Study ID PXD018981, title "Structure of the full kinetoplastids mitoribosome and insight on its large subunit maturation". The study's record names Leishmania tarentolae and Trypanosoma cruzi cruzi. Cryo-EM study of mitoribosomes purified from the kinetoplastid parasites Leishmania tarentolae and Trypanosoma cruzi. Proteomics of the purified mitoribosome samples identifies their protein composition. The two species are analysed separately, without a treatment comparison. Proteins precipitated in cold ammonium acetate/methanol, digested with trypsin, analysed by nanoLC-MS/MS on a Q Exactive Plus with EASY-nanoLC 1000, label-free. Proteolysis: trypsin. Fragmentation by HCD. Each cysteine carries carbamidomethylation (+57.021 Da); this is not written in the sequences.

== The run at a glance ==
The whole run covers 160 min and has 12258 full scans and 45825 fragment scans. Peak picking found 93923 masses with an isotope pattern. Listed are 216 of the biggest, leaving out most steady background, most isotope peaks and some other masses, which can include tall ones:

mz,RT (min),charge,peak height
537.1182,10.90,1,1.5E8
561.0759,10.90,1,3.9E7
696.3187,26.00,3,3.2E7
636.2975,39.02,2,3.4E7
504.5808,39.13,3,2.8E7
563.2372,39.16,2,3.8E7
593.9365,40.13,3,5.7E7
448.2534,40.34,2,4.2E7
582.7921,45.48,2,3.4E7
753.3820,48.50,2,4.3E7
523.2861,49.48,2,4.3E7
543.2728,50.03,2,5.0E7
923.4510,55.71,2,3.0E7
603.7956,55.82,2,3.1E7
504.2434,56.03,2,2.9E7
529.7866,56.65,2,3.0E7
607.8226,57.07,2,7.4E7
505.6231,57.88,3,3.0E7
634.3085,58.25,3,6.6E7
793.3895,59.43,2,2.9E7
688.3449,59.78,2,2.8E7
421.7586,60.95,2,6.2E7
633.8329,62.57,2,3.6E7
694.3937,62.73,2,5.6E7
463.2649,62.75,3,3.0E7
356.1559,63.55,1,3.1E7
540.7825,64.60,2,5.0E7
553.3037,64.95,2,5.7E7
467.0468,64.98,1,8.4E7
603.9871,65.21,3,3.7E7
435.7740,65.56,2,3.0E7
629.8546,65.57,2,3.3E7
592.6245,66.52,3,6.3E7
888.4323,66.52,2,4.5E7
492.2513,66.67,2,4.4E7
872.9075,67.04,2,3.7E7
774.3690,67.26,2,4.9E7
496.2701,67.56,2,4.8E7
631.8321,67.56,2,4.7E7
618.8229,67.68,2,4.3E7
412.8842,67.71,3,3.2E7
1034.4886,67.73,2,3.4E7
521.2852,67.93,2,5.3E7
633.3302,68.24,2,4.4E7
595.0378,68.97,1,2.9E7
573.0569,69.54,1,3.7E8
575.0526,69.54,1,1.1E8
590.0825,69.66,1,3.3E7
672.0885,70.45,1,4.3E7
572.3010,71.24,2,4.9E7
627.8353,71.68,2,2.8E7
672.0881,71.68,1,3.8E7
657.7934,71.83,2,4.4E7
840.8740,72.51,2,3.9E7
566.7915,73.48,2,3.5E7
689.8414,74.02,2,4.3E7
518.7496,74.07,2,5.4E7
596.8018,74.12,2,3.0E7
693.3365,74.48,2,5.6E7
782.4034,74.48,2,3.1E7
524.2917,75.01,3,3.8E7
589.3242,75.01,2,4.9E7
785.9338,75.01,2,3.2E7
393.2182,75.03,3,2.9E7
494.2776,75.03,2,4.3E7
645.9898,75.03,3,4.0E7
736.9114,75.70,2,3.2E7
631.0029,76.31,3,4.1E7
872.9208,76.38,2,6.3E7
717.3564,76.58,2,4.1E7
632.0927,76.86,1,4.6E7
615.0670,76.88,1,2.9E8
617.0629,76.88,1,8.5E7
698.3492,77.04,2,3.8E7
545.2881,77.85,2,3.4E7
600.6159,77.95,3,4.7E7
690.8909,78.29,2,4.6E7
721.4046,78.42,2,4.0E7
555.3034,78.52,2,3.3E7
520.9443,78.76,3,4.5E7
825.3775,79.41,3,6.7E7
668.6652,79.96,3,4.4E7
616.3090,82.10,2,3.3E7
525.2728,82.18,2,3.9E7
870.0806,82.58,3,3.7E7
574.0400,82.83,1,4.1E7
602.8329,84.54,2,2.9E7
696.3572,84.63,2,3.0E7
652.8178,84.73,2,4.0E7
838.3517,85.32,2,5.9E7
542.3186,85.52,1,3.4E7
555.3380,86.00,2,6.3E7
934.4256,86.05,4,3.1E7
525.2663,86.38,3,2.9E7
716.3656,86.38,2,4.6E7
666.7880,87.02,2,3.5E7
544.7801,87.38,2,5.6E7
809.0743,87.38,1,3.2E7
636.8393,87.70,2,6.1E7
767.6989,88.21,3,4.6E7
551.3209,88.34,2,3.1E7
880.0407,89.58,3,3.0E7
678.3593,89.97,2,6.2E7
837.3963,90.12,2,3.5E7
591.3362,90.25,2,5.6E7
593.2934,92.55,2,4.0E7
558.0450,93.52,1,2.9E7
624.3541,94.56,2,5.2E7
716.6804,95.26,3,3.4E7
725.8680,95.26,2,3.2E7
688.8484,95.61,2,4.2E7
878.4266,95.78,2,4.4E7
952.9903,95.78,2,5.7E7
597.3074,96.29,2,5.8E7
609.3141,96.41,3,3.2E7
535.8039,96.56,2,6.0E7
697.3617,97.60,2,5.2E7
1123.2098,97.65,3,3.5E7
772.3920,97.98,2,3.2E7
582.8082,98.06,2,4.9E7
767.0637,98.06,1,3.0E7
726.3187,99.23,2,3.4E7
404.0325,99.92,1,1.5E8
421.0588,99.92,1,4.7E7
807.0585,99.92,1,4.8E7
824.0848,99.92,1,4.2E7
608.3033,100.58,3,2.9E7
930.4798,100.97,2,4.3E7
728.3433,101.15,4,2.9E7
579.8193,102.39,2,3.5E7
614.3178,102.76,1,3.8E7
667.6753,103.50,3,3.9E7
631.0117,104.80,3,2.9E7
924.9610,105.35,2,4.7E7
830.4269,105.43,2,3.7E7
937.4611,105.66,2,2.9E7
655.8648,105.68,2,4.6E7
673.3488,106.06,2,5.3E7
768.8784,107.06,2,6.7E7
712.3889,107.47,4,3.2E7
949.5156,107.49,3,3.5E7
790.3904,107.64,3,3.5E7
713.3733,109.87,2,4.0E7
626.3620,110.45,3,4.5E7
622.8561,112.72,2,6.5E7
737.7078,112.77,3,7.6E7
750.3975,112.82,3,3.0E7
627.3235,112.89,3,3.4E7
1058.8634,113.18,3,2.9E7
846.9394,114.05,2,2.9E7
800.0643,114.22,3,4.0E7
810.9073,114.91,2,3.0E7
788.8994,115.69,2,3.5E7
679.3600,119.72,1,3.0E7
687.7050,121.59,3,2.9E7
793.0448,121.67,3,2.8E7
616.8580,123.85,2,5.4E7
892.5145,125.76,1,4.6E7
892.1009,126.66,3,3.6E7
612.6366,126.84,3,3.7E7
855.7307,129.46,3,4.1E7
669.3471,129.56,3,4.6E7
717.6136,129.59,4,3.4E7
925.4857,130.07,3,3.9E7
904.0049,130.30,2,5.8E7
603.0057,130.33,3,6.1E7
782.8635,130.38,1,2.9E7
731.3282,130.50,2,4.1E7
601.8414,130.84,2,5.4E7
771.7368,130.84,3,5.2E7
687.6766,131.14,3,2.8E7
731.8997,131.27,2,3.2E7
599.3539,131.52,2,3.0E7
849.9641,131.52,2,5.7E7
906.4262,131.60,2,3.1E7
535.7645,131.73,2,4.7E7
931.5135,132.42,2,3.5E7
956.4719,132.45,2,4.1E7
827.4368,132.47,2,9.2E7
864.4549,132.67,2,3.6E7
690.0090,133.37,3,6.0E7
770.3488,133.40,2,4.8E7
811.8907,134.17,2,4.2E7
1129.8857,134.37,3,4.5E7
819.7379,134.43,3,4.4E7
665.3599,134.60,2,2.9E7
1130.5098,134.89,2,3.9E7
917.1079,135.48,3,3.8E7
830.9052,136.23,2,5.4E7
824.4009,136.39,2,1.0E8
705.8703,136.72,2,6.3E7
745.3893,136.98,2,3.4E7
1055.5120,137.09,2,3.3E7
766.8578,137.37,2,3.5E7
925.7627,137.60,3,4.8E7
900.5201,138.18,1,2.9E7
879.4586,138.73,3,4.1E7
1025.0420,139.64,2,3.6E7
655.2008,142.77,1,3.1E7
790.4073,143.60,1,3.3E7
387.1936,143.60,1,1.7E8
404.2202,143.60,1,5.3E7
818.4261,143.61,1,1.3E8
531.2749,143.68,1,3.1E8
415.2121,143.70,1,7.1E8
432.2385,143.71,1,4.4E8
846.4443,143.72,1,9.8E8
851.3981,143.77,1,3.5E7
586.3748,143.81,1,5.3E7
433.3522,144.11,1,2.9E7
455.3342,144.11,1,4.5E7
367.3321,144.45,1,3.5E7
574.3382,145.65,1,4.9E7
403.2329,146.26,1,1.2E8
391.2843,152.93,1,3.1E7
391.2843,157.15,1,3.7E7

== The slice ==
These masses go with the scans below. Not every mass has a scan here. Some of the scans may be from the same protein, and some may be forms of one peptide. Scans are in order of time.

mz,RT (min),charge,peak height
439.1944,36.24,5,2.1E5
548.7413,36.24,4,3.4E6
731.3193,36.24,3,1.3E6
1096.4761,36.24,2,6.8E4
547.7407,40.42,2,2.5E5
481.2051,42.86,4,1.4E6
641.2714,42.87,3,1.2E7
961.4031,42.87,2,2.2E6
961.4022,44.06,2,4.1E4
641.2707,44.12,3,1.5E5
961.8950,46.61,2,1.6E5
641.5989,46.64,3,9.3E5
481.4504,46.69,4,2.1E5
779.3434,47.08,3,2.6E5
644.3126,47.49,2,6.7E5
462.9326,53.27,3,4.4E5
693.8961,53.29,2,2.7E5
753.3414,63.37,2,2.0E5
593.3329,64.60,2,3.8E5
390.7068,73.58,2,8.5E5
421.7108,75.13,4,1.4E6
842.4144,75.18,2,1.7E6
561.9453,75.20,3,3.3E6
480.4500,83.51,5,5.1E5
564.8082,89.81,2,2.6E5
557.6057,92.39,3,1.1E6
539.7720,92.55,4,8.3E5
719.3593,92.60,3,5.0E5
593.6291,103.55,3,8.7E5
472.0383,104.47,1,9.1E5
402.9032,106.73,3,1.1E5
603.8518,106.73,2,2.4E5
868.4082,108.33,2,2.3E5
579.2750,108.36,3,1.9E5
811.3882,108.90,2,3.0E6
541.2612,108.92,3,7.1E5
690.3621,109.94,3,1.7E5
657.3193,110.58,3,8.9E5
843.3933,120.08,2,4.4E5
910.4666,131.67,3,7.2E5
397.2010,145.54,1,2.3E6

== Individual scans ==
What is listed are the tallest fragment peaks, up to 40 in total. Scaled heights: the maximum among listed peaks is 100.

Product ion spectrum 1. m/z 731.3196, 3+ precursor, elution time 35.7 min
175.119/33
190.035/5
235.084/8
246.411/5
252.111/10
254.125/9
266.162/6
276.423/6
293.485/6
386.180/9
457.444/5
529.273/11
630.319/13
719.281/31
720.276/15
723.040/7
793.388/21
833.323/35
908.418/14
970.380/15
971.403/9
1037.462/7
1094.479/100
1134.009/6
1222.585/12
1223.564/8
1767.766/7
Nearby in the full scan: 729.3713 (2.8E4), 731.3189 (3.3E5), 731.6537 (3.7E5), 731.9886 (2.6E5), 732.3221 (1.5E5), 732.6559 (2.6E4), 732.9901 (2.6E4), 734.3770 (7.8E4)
Match: NRDMSDNHKGEDYTAGPER
Probability: 99%
Close rivals: none close
From: 50s ribosomal protein L17, putative (LtaPh_1601600, A0A640KIQ7)
Explained peaks: 175.12 y1, 252.11 int. NH, 254.13 b2-NH3, 266.16 int. HK, 386.18 b3, 529.27 y5, 630.32 y6, 719.28 b6, 793.39 y7, 833.32 b7, 908.42 y8, 970.38 b8, 1037.46 y9, 1094.48 y10, 1222.59 y11

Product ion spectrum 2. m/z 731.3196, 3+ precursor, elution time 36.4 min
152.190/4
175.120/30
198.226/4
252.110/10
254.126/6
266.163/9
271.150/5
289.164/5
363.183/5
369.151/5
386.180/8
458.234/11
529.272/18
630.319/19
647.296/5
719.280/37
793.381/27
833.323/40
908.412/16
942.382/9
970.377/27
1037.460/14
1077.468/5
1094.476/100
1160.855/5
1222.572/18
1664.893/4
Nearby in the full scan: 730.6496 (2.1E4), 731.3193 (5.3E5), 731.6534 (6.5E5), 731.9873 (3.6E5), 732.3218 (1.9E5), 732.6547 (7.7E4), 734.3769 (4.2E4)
The same precursor as scan 1. Recurring here: scan 1's y1, y5, y6, y7, y8, y9, y10 and y11.
Match: NRDMSDNHKGEDYTAGPER
Probability: 99%
Close rivals: none close
From: 50s ribosomal protein L17, putative (LtaPh_1601600, A0A640KIQ7)
Explained peaks: 175.12 y1, 252.11 int. NH, 254.13 b2-NH3, 266.16 int. HK, 271.15 b2, 369.15 b3-NH3, 386.18 b3, 458.23 y4, 529.27 y5, 630.32 y6, 719.28 b6, 793.38 y7, 833.32 b7, 908.41 y8, 942.38 a8, 970.38 b8, 1037.46 y9, 1077.47 y10-NH3, 1094.48 y10, 1222.57 y11

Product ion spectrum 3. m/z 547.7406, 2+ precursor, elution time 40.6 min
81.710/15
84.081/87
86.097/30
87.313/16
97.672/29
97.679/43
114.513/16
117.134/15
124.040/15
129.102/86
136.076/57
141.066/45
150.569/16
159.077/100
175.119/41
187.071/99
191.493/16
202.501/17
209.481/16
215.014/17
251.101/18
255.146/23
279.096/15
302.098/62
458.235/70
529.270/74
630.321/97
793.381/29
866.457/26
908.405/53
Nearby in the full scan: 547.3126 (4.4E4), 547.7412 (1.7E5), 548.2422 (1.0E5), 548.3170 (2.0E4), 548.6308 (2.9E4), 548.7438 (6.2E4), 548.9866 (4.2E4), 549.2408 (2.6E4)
Compared with scan 1, this peptide measures about 1097.47 Da lighter. Shared peaks include scan 1's y1, y5, y6, y7 and y8.
Match: GEDYTAGPER
Probability: 99%
Close rivals: none close
From: 50s ribosomal protein L17, putative (LtaPh_1601600, A0A640KIQ7)
Explained peaks: 136.08 Y immonium, 159.08 a2, 175.12 y1, 187.07 b2, 251.10 int. DY-CO, 279.10 int. DY, 302.10 b3, 458.24 y4, 529.27 y5, 630.32 y6, 793.38 y7, 908.41 y8

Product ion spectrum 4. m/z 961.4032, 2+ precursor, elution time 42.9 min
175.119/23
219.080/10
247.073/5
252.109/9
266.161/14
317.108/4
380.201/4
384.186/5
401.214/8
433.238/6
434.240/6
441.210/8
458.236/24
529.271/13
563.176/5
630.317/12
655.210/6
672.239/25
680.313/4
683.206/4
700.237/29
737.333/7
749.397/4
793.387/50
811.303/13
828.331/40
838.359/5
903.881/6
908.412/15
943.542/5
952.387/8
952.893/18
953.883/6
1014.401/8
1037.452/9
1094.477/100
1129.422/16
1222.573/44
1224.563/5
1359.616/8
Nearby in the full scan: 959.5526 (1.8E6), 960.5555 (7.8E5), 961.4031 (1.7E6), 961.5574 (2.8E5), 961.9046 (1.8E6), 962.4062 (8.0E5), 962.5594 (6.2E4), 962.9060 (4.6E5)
Relative to scan 1, this peptide measures about 270.15 Da lighter. Recurring here: that scan's y1, y5, y6, y7, y8, y9, y10 and y11. Moved by the same mass: scan 1's b7 to 563.18 (b5 here), b8 to 700.24 (b6 here).
Match: DMSDNHKGEDYTAGPER
Probability: 99%
Close rivals: none close
From: 50s ribosomal protein L17, putative (LtaPh_1601600, A0A640KIQ7)
Explained peaks: 175.12 y1, 219.08 a2, 247.07 b2, 252.11 int. NH, 266.16 int. HK, 317.11 int. SDN, 380.20 int. NHK, 384.19 y3-NH3, 401.21 y3, 441.21 y4-NH3, 458.24 y4, 529.27 y5, 563.18 b5, 630.32 y6, 672.24 a6, 680.31 y12 2+, 683.21 b6-NH3, 700.24 b6, 737.33 y13 2+, 793.39 y7, 811.30 b7-NH3, 828.33 b7, 838.36 y15 2+, 903.88 y16 2+, 908.41 y8, 952.39 precursor-H2O 2+, 952.89 precursor-NH3 2+, 1014.40 b9, 1037.45 y9, 1094.48 y10, 1129.42 b10, 1222.57 y11, 1359.62 y12

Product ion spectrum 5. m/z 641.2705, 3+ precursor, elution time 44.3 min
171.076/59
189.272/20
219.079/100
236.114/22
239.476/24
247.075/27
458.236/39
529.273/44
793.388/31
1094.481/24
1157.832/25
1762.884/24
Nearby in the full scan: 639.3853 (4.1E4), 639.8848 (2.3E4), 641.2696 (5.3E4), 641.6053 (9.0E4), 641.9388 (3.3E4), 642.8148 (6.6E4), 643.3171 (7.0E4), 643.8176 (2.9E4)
Same neutral mass as scan 4, in a different charge state. Recurring here: scan 4's b2, y4, y5, y7 and y10.
Match: DMSDNHKGEDYTAGPER
Probability: 90%
Close rivals: none close
From: 50s ribosomal protein L17, putative (LtaPh_1601600, A0A640KIQ7)
Explained peaks: 219.08 a2, 247.08 b2, 458.24 y4, 529.27 y5, 793.39 y7, 1094.48 y10

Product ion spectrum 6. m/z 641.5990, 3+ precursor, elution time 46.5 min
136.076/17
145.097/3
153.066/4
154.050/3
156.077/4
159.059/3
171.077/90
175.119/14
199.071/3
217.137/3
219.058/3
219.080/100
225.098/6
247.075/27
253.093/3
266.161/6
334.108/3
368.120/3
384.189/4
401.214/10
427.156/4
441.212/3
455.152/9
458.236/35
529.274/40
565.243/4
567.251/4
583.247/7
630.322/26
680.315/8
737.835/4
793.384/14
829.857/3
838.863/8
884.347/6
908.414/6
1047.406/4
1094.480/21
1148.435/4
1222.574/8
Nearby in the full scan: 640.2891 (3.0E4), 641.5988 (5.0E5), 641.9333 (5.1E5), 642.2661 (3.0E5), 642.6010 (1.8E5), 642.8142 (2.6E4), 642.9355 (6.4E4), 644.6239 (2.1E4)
Against scan 4, this peptide measures about 0.98 Da heavier. Recurring here: that scan's y4, y5, y6, y7, y8, y10, y11 and y12 2+. Shifted by that mass, divided by the ion's charge: that scan's y13 2+ to 737.84, y15 2+ to 838.86.
Match: DMSDN[Deamidated]HKGEDYTAGPER
Probability: 99%
Close rivals: none close
From: 50s ribosomal protein L17, putative (LtaPh_1601600, A0A640KIQ7)
Explained peaks: 136.08 Y immonium, 175.12 y1, 219.08 a2, 225.10 int. N[Deamidated]H-CO, 247.08 b2, 253.09 int. N[Deamidated]H, 266.16 int. HK, 334.11 b3, 368.12 int. DN[Deamidated]H, 384.19 y3-NH3, 401.21 y3, 441.21 y4-NH3, 455.15 int. SDN[Deamidated]H, 458.24 y4, 529.27 y5, 630.32 y6, 680.32 y12 2+, 737.84 y13 2+, 793.38 y7, 829.86 y15-H2O 2+, 838.86 y15 2+, 908.41 y8, 1094.48 y10, 1222.57 y11

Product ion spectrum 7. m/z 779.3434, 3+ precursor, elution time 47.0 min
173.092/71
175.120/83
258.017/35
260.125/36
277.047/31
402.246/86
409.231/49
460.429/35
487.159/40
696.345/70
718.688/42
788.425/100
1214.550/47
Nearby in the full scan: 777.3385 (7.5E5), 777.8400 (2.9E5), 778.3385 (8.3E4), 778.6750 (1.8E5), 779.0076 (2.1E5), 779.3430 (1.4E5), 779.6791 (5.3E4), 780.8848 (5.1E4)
Match: TASTGDDATDGQGSSSSIASEPHR with an M+2 precursor
Probability: 60%
Close rivals: anything else [40%]
From: tRNA pseudouridine synthase A, putative (LtaPh_3616500, A0A640KVS2), if the peptide is right
Explained peaks: 173.09 b2, 175.12 y1, 260.13 b3, 409.23 y3, 696.35 y6

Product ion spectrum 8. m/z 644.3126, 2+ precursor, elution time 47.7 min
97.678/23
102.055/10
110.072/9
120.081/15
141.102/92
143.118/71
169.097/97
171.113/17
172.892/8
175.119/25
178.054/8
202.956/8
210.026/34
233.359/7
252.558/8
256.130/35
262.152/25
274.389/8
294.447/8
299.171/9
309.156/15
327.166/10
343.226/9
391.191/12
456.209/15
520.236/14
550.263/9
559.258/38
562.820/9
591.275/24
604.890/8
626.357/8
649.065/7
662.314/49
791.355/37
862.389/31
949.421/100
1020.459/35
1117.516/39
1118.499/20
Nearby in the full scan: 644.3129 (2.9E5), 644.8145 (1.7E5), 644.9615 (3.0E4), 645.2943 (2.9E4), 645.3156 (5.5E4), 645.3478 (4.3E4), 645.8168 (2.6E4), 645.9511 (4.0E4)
Match: AVPASAEAAEESR
Probability: 99%
Close rivals: none close
From: tRNA pseudouridine synthase A, putative (LtaPh_3616500, A0A640KVS2)
Explained peaks: 102.06 E immonium, 141.10 int. PA-CO, 143.12 a2, 169.10 int. PA, 171.11 b2, 175.12 y1, 256.13 int. PAS, 262.15 y2, 327.17 int. PASA, 391.19 y3, 456.21 int. PASAE, 520.24 y4, 550.26 y11-H2O 2+, 559.26 y11 2+, 591.28 y5, 662.31 y6, 791.36 y7, 862.39 y8, 949.42 y9, 1020.46 y10, 1117.52 y11

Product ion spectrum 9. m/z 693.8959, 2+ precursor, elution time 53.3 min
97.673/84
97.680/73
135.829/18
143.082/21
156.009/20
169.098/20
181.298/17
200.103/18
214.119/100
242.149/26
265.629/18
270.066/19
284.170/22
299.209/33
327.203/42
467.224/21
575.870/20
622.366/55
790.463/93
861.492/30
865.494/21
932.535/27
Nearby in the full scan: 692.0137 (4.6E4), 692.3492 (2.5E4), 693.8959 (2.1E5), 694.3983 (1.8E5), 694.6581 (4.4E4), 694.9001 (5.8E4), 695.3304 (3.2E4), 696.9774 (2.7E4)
Match: AAALQAAPAPLQHK
Probability: 99%
Close rivals: none close
From: tRNA pseudouridine synthase A, putative (LtaPh_3616500, A0A640KVS2)
Explained peaks: 143.08 b2, 169.10 int. AP, 200.10 int. QA, 214.12 b3, 242.15 int. LQ, 284.17 y2, 299.21 a4, 327.20 b4, 622.37 y5, 790.46 y7, 861.49 y8, 932.54 y9

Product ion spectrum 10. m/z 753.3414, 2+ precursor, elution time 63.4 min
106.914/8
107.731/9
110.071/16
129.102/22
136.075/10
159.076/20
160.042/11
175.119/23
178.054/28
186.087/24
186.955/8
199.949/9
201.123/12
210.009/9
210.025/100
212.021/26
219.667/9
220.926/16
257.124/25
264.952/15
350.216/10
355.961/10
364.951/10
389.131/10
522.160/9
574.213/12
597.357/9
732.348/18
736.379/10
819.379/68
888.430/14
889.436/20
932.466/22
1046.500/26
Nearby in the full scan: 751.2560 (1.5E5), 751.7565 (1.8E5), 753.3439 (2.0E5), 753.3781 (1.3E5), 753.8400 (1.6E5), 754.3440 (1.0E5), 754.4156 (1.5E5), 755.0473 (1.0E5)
Match: TGDDANISAEEVER
Probability: 99%
Close rivals: none close
From: tRNA pseudouridine synthase A, putative (LtaPh_3616500, A0A640KVS2)
Explained peaks: 159.08 b2, 175.12 y1, 389.13 b4, 574.21 b6, 732.35 y6, 819.38 y7, 932.47 y8, 1046.50 y9

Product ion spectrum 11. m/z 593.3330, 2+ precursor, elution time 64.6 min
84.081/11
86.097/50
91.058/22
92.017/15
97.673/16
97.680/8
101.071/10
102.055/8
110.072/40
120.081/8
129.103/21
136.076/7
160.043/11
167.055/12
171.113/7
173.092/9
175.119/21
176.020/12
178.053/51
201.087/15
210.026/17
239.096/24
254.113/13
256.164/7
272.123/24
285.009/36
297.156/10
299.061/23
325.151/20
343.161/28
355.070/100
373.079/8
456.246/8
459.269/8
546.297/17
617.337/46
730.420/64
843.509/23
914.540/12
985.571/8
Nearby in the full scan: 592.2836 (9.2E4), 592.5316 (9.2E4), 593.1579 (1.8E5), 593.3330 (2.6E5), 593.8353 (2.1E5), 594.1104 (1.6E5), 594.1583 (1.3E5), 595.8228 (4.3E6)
Match: EAAAIIASGQVR
Probability: 99%
Close rivals: none close
From: tRNA pseudouridine synthase A, putative (LtaPh_3616500, A0A640KVS2)
Explained peaks: 86.10 L/I immonium, 101.07 Q immonium, 102.06 a1, 173.09 a2, 175.12 y1, 201.09 b2, 254.11 b3-H2O, 256.16 int. AAI, 272.12 b3, 325.15 b4-H2O, 343.16 b4, 456.25 b5, 459.27 y4, 546.30 y5, 617.34 y6, 730.42 y7, 843.51 y8, 914.54 y9, 985.57 y10

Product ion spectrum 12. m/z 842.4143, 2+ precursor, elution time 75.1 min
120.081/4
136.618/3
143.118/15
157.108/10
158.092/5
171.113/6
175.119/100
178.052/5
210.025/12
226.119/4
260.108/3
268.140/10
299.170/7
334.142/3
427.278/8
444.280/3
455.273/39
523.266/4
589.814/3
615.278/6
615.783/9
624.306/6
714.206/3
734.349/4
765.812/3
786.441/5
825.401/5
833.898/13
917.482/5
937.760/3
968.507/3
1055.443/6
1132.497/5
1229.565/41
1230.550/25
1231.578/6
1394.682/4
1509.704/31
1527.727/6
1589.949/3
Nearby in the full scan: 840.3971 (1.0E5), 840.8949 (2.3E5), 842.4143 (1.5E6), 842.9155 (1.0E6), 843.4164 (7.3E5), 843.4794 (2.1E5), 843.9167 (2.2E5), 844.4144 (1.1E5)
Match: GIQRPPHMQMAFDR
Probability: 99%
Close rivals: none close
From: 50s ribosomal protein L17, putative (LtaPh_1601600, A0A640KIQ7)
Explained peaks: 120.08 F immonium, 143.12 a2, 157.11 y1-H2O, 158.09 y1-NH3, 171.11 b2, 175.12 y1, 260.11 int. MQ, 299.17 b3, 334.14 int. AFD, 427.28 a4, 455.27 b4, 523.27 b9 2+, 615.28 y10 2+, 624.31 b11 2+, 786.44 b7, 833.90 precursor-NH3 2+, 917.48 b8, 1132.50 y9, 1229.57 y10, 1394.68 b12, 1509.70 b13

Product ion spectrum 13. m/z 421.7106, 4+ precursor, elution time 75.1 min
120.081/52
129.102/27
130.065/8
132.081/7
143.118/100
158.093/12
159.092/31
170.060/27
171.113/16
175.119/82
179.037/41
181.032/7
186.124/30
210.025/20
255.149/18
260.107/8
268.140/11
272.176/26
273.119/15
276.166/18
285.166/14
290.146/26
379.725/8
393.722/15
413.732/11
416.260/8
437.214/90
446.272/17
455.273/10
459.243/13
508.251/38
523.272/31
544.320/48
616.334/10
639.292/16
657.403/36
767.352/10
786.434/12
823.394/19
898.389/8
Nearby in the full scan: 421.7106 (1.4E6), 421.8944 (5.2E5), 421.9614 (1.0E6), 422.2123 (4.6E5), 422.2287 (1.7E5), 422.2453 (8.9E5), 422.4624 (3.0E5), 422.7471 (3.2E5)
Same neutral mass as scan 12, at another charge and at about the same time. Shared peaks include scan 12's b2, b4, b7, b9 2+ and y1.
Match: GIQRPPHMQMAFDR
Probability: 99%
Close rivals: none close
From: 50s ribosomal protein L17, putative (LtaPh_1601600, A0A640KIQ7)
Explained peaks: 120.08 F immonium, 143.12 a2, 158.09 y1-NH3, 171.11 b2, 175.12 y1, 260.11 int. MQ, 273.12 y2-NH3, 285.17 int. QR, 290.15 y2, 393.72 b7 2+, 437.21 y3, 455.27 b4, 459.24 b8 2+, 508.25 y4, 523.27 b9 2+, 639.29 y5, 767.35 y6, 786.43 b7, 898.39 y7

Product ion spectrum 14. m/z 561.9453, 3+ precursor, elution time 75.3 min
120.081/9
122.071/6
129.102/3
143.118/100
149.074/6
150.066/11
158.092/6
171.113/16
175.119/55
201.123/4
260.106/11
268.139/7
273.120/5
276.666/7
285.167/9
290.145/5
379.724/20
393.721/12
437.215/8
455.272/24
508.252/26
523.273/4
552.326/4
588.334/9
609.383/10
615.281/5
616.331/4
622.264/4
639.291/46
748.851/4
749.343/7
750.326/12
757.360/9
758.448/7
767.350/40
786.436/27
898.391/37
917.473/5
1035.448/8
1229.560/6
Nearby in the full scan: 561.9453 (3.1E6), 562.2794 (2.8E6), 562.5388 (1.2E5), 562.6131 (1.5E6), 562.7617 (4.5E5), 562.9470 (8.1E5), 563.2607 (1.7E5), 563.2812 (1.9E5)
The same neutral mass as scan 12, in a different charge state and at about the same time. Recurring here: that scan's b2, b4, b7, b8, b9 2+, y1, y10 and y10 2+.
Match: GIQRPPHMQMAFDR
Probability: 99%
Close rivals: none close
From: 50s ribosomal protein L17, putative (LtaPh_1601600, A0A640KIQ7)
Explained peaks: 120.08 F immonium, 143.12 a2, 158.09 y1-NH3, 171.11 b2, 175.12 y1, 260.11 int. MQ, 273.12 y2-NH3, 276.67 b5 2+, 285.17 int. QR, 290.15 y2, 393.72 b7 2+, 437.22 y3, 455.27 b4, 508.25 y4, 523.27 b9 2+, 552.33 b5, 615.28 y10 2+, 622.26 y5-NH3, 639.29 y5, 748.85 y12-NH3 2+, 749.34 y6-H2O, 750.33 y6-NH3, 757.36 y12 2+, 767.35 y6, 786.44 b7, 898.39 y7, 917.47 b8, 1035.45 y8, 1229.56 y10

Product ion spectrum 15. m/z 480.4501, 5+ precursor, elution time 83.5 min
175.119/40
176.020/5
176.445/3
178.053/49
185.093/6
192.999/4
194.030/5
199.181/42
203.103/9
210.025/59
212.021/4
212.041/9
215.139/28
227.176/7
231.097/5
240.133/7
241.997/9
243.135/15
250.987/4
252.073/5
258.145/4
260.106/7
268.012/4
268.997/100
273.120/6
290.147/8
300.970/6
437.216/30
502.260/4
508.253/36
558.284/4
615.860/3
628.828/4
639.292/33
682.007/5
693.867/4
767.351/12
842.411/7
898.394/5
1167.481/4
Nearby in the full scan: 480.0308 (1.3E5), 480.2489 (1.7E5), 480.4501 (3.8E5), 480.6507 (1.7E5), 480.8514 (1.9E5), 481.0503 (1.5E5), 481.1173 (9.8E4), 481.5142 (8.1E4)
Match: IIETEKGIQRPPHMQMAFDR with an M+1 precursor
Probability: 90%
Close rivals: none close
From: 50s ribosomal protein L17, putative (LtaPh_1601600, A0A640KIQ7)
Explained peaks: 175.12 y1, 199.18 a2, 227.18 b2, 273.12 y2-NH3, 290.15 y2, 437.22 y3, 508.25 y4, 639.29 y5, 767.35 y6, 842.41 y14 2+, 898.39 y7

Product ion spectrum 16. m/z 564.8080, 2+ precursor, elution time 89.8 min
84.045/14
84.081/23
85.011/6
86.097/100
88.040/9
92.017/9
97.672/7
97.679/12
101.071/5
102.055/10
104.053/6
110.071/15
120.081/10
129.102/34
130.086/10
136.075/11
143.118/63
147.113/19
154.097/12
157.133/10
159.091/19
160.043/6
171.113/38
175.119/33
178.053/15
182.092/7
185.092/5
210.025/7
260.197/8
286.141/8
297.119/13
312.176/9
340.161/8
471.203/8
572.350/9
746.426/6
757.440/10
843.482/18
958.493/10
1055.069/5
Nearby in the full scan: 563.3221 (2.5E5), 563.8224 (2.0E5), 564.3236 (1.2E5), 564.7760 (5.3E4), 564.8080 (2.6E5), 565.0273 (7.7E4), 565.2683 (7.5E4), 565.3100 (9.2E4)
Match: GLDPNQMIIK
Probability: 99%
Close rivals: none close
From: 60S ribosomal protein L17, putative (LtaPh_3204551, A0A640KMD7)
Explained peaks: 84.05 Q-NH3 immonium, 84.08 K-NH3 immonium, 86.10 L/I immonium, 88.04 D immonium, 101.07 Q immonium, 104.05 M immonium, 129.10 y1-H2O, 130.09 y1-NH3, 143.12 a2, 147.11 y1, 171.11 b2, 260.20 y2, 286.14 b3, 340.16 int. PNQ, 471.20 int. PNQM, 746.43 y6, 843.48 y7, 958.49 y8

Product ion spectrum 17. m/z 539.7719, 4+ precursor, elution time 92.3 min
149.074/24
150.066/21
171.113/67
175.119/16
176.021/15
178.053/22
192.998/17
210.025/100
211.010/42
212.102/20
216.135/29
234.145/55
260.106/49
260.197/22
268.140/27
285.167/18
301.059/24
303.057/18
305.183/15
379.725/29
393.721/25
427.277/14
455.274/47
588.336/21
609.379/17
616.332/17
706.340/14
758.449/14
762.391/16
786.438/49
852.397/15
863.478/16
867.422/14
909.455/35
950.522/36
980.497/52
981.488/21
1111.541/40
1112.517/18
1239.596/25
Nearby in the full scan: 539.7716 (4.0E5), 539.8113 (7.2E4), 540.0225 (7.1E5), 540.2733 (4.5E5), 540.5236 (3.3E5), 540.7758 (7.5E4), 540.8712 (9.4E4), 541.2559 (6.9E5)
Compared with scan 14, this peptide measures about 472.24 Da heavier. Recurring here: scan 14's b2, b4, b7 and b7 2+. Moved by the same mass: scan 14's y2 to 762.39 (y6 here), y3 to 909.46 (y7 here), y4 to 980.50 (y8 here), y5 to 1111.54 (y9 here), y6 to 1239.60 (y10 here).
Match: GIQRPPHMQMAFDRWASK
Probability: 99%
Close rivals: none close
From: 50s ribosomal protein L17, putative (LtaPh_1601600, A0A640KIQ7)
Explained peaks: 171.11 b2, 216.14 y2-H2O, 234.15 y2, 260.11 int. MQ, 285.17 int. QR, 305.18 y3, 393.72 b7 2+, 427.28 a4, 455.27 b4, 762.39 y6, 786.44 b7, 909.46 y7, 980.50 y8, 1111.54 y9, 1239.60 y10

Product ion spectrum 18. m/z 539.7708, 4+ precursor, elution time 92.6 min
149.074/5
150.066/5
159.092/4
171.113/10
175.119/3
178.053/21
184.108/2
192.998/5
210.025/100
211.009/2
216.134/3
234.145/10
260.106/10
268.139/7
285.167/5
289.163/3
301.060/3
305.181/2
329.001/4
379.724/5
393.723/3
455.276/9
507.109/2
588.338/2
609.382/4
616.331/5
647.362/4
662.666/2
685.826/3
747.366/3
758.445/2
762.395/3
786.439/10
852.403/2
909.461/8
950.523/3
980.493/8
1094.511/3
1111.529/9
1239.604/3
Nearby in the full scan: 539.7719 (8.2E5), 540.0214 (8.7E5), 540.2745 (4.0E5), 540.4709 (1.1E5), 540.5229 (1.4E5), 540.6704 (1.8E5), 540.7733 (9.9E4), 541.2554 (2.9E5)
Same precursor as scan 17 and at about the same time. Recurring here: scan 17's b7 2+, y2, y3, y6, y7, y8, y9 and y10.
Match: GIQRPPHMQMAFDRWASK
Probability: 99%
Close rivals: none close
From: 50s ribosomal protein L17, putative (LtaPh_1601600, A0A640KIQ7)
Explained peaks: 159.09 W immonium, 171.11 b2, 216.13 y2-H2O, 234.15 y2, 305.18 y3, 393.72 b7 2+, 455.28 b4, 647.36 y5, 662.67 y16 3+, 685.83 y11 2+, 758.45 a7, 762.40 y6, 786.44 b7, 909.46 y7, 980.49 y8, 1094.51 y9-NH3, 1111.53 y9, 1239.60 y10

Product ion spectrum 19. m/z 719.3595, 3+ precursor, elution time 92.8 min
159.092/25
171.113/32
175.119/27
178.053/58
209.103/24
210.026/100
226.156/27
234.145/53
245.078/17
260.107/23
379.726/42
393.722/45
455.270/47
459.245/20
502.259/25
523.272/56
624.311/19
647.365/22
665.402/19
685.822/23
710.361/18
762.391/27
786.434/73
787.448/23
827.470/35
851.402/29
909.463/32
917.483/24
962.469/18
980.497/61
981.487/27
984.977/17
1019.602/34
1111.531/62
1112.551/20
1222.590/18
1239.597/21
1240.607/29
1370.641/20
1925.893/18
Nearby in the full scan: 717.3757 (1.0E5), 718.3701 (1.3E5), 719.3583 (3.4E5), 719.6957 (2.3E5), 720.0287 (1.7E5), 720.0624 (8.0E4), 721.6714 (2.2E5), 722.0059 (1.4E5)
The same neutral mass as scan 17, in a different charge state and at about the same time. Recurring here: that scan's b7, b7 2+, y2, y6, y7, y8, y9 and y10.
Match: GIQRPPHMQMAFDRWASK
Probability: 99%
Close rivals: none close
From: 50s ribosomal protein L17, putative (LtaPh_1601600, A0A640KIQ7)
Explained peaks: 159.09 W immonium, 171.11 b2, 234.15 y2, 260.11 int. MQ, 393.72 b7 2+, 455.27 b4, 459.25 b8 2+, 523.27 b9 2+, 624.31 b11 2+, 647.37 y5, 685.82 y11 2+, 762.39 y6, 786.43 b7, 851.40 y14 2+, 909.46 y7, 917.48 b8, 980.50 y8, 984.98 y16-NH3 2+, 1111.53 y9, 1239.60 y10, 1240.61 y10 M+1, 1370.64 y11

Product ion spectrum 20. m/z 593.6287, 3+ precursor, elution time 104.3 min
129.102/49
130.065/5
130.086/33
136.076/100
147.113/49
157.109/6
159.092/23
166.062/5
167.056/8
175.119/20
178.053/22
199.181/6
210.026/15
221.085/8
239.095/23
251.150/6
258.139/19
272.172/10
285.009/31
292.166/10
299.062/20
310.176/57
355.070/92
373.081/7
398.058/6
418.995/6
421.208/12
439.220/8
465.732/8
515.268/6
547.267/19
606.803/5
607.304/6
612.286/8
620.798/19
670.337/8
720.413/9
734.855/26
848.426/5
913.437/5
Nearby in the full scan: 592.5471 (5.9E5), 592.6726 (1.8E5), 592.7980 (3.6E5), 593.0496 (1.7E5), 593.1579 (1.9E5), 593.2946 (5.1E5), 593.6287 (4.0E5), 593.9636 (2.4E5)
Match: RRSDNVAMYFVEYK with an M+1 precursor
Probability: 99%
Close rivals: none close
From: 50s ribosomal protein L17, putative (LtaPh_1601600, A0A640KIQ7)
Explained peaks: 129.10 y1-H2O, 130.09 y1-NH3, 136.08 Y immonium, 147.11 y1, 157.11 b2 2+, 258.14 b4 2+, 292.17 y2-H2O, 310.18 y2, 421.21 y3-H2O, 439.22 y3, 465.73 b8 2+, 515.27 b4, 547.27 b9 2+, 612.29 b5-NH3, 620.80 b10 2+, 670.34 b11 2+, 734.86 b12 2+, 848.43 y6, 913.44 b8-NH3

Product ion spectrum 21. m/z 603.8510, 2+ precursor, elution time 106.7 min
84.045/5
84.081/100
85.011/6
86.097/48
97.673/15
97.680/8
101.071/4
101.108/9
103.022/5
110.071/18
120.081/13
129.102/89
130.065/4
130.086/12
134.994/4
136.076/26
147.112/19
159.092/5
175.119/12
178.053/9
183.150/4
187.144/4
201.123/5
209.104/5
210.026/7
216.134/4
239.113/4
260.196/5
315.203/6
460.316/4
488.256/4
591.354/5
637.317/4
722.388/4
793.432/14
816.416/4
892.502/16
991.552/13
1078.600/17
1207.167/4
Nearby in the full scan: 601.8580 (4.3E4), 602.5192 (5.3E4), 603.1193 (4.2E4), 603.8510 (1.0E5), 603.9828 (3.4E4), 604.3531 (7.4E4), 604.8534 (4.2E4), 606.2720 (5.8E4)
Match: KSVVAMMSLLK
Probability: 99%
Close rivals: none close
From: 60S ribosomal protein L17, putative (LtaPh_3204551, A0A640KMD7)
Explained peaks: 84.08 K-NH3 immonium, 86.10 L/I immonium, 101.11 a1, 129.10 y1-H2O, 130.09 y1-NH3, 147.11 y1, 216.13 b2, 260.20 y2, 315.20 b3, 460.32 y4, 591.35 y5, 722.39 y6, 793.43 y7, 816.42 b8-H2O, 892.50 y8, 1078.60 y10

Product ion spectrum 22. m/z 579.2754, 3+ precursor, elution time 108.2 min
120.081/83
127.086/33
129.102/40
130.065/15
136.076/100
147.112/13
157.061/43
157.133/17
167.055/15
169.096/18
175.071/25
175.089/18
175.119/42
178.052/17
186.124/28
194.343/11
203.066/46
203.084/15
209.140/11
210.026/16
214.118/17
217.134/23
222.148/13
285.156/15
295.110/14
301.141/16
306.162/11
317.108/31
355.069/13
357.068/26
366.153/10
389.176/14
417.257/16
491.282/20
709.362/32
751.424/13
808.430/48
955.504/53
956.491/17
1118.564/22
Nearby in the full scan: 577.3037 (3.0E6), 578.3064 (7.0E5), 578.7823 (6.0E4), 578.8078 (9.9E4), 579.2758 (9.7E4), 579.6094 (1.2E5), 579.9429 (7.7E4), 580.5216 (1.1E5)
Match: SDNVAMYFVEYKNR
Probability: 99%
Close rivals: none close
From: 50s ribosomal protein L17, putative (LtaPh_1601600, A0A640KIQ7)
Explained peaks: 120.08 F immonium, 136.08 Y immonium, 175.07 a2, 175.09 int. AM-CO, 175.12 y1, 186.12 int. NV-CO, 203.07 b2, 203.08 int. AM, 214.12 int. NV, 285.16 int. NVA, 295.11 int. MY, 317.11 b3, 417.26 y3, 709.36 y5, 808.43 y6, 955.50 y7, 1118.56 y8

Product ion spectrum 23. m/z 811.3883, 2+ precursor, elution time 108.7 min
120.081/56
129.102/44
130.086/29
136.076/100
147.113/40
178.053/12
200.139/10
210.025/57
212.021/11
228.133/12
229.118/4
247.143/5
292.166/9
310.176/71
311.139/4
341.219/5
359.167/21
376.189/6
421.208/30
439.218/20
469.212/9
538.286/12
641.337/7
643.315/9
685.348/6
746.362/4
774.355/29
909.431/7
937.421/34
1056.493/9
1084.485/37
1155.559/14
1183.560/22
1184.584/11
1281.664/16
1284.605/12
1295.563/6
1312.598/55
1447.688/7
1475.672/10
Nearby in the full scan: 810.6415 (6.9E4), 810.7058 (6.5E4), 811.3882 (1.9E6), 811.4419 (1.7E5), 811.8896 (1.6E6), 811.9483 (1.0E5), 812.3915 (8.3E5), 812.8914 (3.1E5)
Match: RSDNVAMYFVEYK
Probability: 99%
Close rivals: none close
From: 50s ribosomal protein L17, putative (LtaPh_1601600, A0A640KIQ7)
Explained peaks: 120.08 F immonium, 129.10 y1-H2O, 130.09 y1-NH3, 136.08 Y immonium, 147.11 y1, 229.12 int. VE, 247.14 int. FV, 292.17 y2-H2O, 310.18 y2, 311.14 int. YF, 359.17 b3, 376.19 int. FVE, 421.21 y3-H2O, 439.22 y3, 469.21 b8 2+, 538.29 y4, 643.32 b6, 685.35 y5, 746.36 a7, 774.36 b7, 937.42 b8, 1056.49 a9, 1084.49 b9, 1155.56 a10, 1183.56 b10, 1284.61 a11, 1295.56 b11-NH3, 1312.60 b11, 1475.67 b12

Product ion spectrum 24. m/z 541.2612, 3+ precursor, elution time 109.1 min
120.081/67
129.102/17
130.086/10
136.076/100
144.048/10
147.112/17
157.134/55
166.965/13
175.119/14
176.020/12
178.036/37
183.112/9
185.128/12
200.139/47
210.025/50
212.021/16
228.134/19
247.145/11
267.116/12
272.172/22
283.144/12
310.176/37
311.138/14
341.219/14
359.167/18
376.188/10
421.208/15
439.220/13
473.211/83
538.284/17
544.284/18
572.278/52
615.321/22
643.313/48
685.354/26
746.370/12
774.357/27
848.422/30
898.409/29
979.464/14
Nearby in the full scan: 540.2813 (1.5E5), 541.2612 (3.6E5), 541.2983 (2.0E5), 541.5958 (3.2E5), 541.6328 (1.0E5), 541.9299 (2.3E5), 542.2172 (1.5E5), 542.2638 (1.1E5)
Same neutral mass as scan 23, at another charge and at about the same time. Shared peaks include that scan's b3, b6, b7, y1, y2, y3, y4 and y5.
Match: RSDNVAMYFVEYK
Probability: 99%
Close rivals: none close
From: 50s ribosomal protein L17, putative (LtaPh_1601600, A0A640KIQ7)
Explained peaks: 120.08 F immonium, 129.10 y1-H2O, 130.09 y1-NH3, 136.08 Y immonium, 147.11 y1, 247.15 int. FV, 283.14 int. YF-CO, 310.18 y2, 311.14 int. YF, 359.17 b3, 376.19 int. FVE, 421.21 y3-H2O, 439.22 y3, 473.21 b4, 538.28 y4, 544.28 a5, 572.28 b5, 615.32 a6, 643.31 b6, 685.35 y5, 774.36 b7, 848.42 y6, 979.46 y7

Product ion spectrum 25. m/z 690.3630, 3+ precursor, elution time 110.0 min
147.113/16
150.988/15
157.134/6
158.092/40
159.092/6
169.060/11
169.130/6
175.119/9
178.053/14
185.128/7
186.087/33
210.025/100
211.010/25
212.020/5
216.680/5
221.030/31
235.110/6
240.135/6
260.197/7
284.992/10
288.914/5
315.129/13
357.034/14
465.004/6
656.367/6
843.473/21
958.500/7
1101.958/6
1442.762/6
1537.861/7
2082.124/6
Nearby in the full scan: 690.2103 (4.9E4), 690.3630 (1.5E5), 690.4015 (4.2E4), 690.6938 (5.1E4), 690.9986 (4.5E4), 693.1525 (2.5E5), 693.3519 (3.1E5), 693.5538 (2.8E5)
Against scan 16, this peptide measures about 940.47 Da heavier. The peaks in common include scan 16's y1, y2, y7 and y8.
Match: NAEANAIEKGLDPNQMIIK
Probability: 90%
Close rivals: none close
From: 60S ribosomal protein L17, putative (LtaPh_3204551, A0A640KMD7)
Explained peaks: 147.11 y1, 158.09 a2, 169.06 b2-NH3, 186.09 b2, 260.20 y2, 315.13 b3, 843.47 y7, 958.50 y8

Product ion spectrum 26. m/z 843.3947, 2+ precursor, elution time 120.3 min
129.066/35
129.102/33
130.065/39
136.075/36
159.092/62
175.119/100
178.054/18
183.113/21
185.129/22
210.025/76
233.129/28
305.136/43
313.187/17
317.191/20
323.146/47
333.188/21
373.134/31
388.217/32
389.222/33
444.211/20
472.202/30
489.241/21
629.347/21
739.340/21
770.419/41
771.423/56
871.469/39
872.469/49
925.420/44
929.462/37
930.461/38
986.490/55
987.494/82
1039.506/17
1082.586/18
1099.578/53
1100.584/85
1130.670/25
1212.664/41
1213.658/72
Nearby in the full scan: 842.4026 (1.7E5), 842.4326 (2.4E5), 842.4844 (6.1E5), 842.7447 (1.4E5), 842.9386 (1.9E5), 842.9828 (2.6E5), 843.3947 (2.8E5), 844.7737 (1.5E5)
Match: unknown
Part of the spectrum fits: GAEDVLLDTPALGDAAR (2+, m/z 842.43): 129.07 b2, 175.12 y1, 317.19 y3, 373.13 b4, 472.20 b5, 489.24 y5, 770.42 y8, 871.47 y9, 986.49 y10, 1099.58 y11, 1212.66 y12

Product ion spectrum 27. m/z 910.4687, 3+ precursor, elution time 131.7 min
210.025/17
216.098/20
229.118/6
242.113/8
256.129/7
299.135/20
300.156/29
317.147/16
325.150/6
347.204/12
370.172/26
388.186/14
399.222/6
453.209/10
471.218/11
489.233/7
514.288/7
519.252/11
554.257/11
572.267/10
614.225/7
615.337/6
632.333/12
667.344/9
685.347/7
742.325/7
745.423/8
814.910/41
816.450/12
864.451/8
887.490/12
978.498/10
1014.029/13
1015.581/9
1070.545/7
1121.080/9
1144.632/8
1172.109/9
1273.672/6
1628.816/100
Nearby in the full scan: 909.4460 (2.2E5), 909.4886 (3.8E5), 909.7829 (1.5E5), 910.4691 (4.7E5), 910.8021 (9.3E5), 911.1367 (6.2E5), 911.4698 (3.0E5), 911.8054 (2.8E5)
Match: SGATATTLADLVPEEEEKAALLGDATR
Probability: 99%
Close rivals: none close
From: tRNA pseudouridine synthase A, putative (LtaPh_3616500, A0A640KVS2)
Explained peaks: 216.10 b3, 229.12 int. DL, 299.14 b4-H2O, 300.16 int. LAD, 317.15 b4, 347.20 y3, 370.17 b5-H2O, 388.19 b5, 399.22 int. ADLV, 471.22 b6-H2O, 489.23 b6, 519.25 y5, 572.27 b7-H2O, 632.33 y6, 685.35 b8-H2O, 742.33 int. PEEEEK, 745.42 y7, 814.91 y15 2+, 816.45 y8, 864.45 y16 2+, 887.49 y9, 978.50 y18 2+, 1014.03 y19 2+, 1015.58 y10, 1070.55 y20 2+, 1121.08 y21 2+, 1144.63 y11, 1273.67 y12, 1628.82 y15

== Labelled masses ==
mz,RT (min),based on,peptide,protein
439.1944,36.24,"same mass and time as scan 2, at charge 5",NRDMSDNHKGEDYTAGPER,"50s ribosomal protein L17, putative (A0A640KIQ7)"
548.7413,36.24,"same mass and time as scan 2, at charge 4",NRDMSDNHKGEDYTAGPER,"50s ribosomal protein L17, putative (A0A640KIQ7)"
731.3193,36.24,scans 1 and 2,NRDMSDNHKGEDYTAGPER,"50s ribosomal protein L17, putative (A0A640KIQ7)"
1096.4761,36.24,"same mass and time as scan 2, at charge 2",NRDMSDNHKGEDYTAGPER,"50s ribosomal protein L17, putative (A0A640KIQ7)"
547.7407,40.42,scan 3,GEDYTAGPER,"50s ribosomal protein L17, putative (A0A640KIQ7)"
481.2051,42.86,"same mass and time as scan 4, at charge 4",DMSDNHKGEDYTAGPER,"50s ribosomal protein L17, putative (A0A640KIQ7)"
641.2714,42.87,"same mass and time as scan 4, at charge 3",DMSDNHKGEDYTAGPER,"50s ribosomal protein L17, putative (A0A640KIQ7)"
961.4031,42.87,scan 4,DMSDNHKGEDYTAGPER,"50s ribosomal protein L17, putative (A0A640KIQ7)"
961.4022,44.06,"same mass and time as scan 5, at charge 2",DMSDNHKGEDYTAGPER,"50s ribosomal protein L17, putative (A0A640KIQ7)"
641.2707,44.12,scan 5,DMSDNHKGEDYTAGPER,"50s ribosomal protein L17, putative (A0A640KIQ7)"
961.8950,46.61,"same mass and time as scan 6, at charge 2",DMSDN[Deamidated]HKGEDYTAGPER,"50s ribosomal protein L17, putative (A0A640KIQ7)"
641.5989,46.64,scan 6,DMSDN[Deamidated]HKGEDYTAGPER,"50s ribosomal protein L17, putative (A0A640KIQ7)"
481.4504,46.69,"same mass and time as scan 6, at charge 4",DMSDN[Deamidated]HKGEDYTAGPER,"50s ribosomal protein L17, putative (A0A640KIQ7)"
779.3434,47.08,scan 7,TASTGDDATDGQGSSSSIASEPHR with an M+2 precursor (uncertain),"tRNA pseudouridine synthase A, putative (A0A640KVS2), if the peptide is right"
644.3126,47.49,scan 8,AVPASAEAAEESR,"tRNA pseudouridine synthase A, putative (A0A640KVS2)"
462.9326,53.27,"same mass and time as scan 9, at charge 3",AAALQAAPAPLQHK,"tRNA pseudouridine synthase A, putative (A0A640KVS2)"
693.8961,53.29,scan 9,AAALQAAPAPLQHK,"tRNA pseudouridine synthase A, putative (A0A640KVS2)"
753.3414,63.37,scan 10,TGDDANISAEEVER,"tRNA pseudouridine synthase A, putative (A0A640KVS2)"
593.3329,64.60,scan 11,EAAAIIASGQVR,"tRNA pseudouridine synthase A, putative (A0A640KVS2)"
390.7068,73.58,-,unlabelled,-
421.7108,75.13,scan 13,GIQRPPHMQMAFDR,"50s ribosomal protein L17, putative (A0A640KIQ7)"
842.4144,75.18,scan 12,GIQRPPHMQMAFDR,"50s ribosomal protein L17, putative (A0A640KIQ7)"
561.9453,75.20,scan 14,GIQRPPHMQMAFDR,"50s ribosomal protein L17, putative (A0A640KIQ7)"
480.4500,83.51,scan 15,IIETEKGIQRPPHMQMAFDR with an M+1 precursor,"50s ribosomal protein L17, putative (A0A640KIQ7)"
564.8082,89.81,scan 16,GLDPNQMIIK,"60S ribosomal protein L17, putative (A0A640KMD7)"
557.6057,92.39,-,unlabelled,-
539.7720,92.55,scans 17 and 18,GIQRPPHMQMAFDRWASK,"50s ribosomal protein L17, putative (A0A640KIQ7)"
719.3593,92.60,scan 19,GIQRPPHMQMAFDRWASK,"50s ribosomal protein L17, putative (A0A640KIQ7)"
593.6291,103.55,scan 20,RRSDNVAMYFVEYK with an M+1 precursor,"50s ribosomal protein L17, putative (A0A640KIQ7)"
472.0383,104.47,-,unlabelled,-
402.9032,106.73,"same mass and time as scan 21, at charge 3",KSVVAMMSLLK,"60S ribosomal protein L17, putative (A0A640KMD7)"
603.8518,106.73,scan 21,KSVVAMMSLLK,"60S ribosomal protein L17, putative (A0A640KMD7)"
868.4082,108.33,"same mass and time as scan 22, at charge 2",SDNVAMYFVEYKNR,"50s ribosomal protein L17, putative (A0A640KIQ7)"
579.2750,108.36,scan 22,SDNVAMYFVEYKNR,"50s ribosomal protein L17, putative (A0A640KIQ7)"
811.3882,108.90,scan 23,RSDNVAMYFVEYK,"50s ribosomal protein L17, putative (A0A640KIQ7)"
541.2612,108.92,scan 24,RSDNVAMYFVEYK,"50s ribosomal protein L17, putative (A0A640KIQ7)"
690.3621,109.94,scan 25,NAEANAIEKGLDPNQMIIK,"60S ribosomal protein L17, putative (A0A640KMD7)"
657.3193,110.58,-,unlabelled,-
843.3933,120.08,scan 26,unlabelled,-
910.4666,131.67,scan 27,SGATATTLADLVPEEEEKAALLGDATR,"tRNA pseudouridine synthase A, putative (A0A640KVS2)"
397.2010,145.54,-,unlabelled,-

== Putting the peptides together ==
- Scans 1, 2, 3, 4, 5, 6, 12, 13, 14, 15, 17, 18, 19, 20, 22, 23 and 24: 9 peptides of 50s ribosomal protein L17, putative (LtaPh_1601600, A0A640KIQ7). These scans cover residues 234-266 and 273-296 of its 386 residues.
- Scans 8, 9, 10, 11 and 27: 5 peptides of tRNA pseudouridine synthase A, putative (LtaPh_3616500, A0A640KVS2). These scans cover residues 303-315, 489-502, 508-534, 598-611 and 631-642 of its 977 residues. Scan 7 may belong here too.
- Scans 16, 21 and 25: 3 peptides of 60S ribosomal protein L17, putative (LtaPh_3204551, A0A640KMD7). These scans cover residues 86-115 of its 166 residues.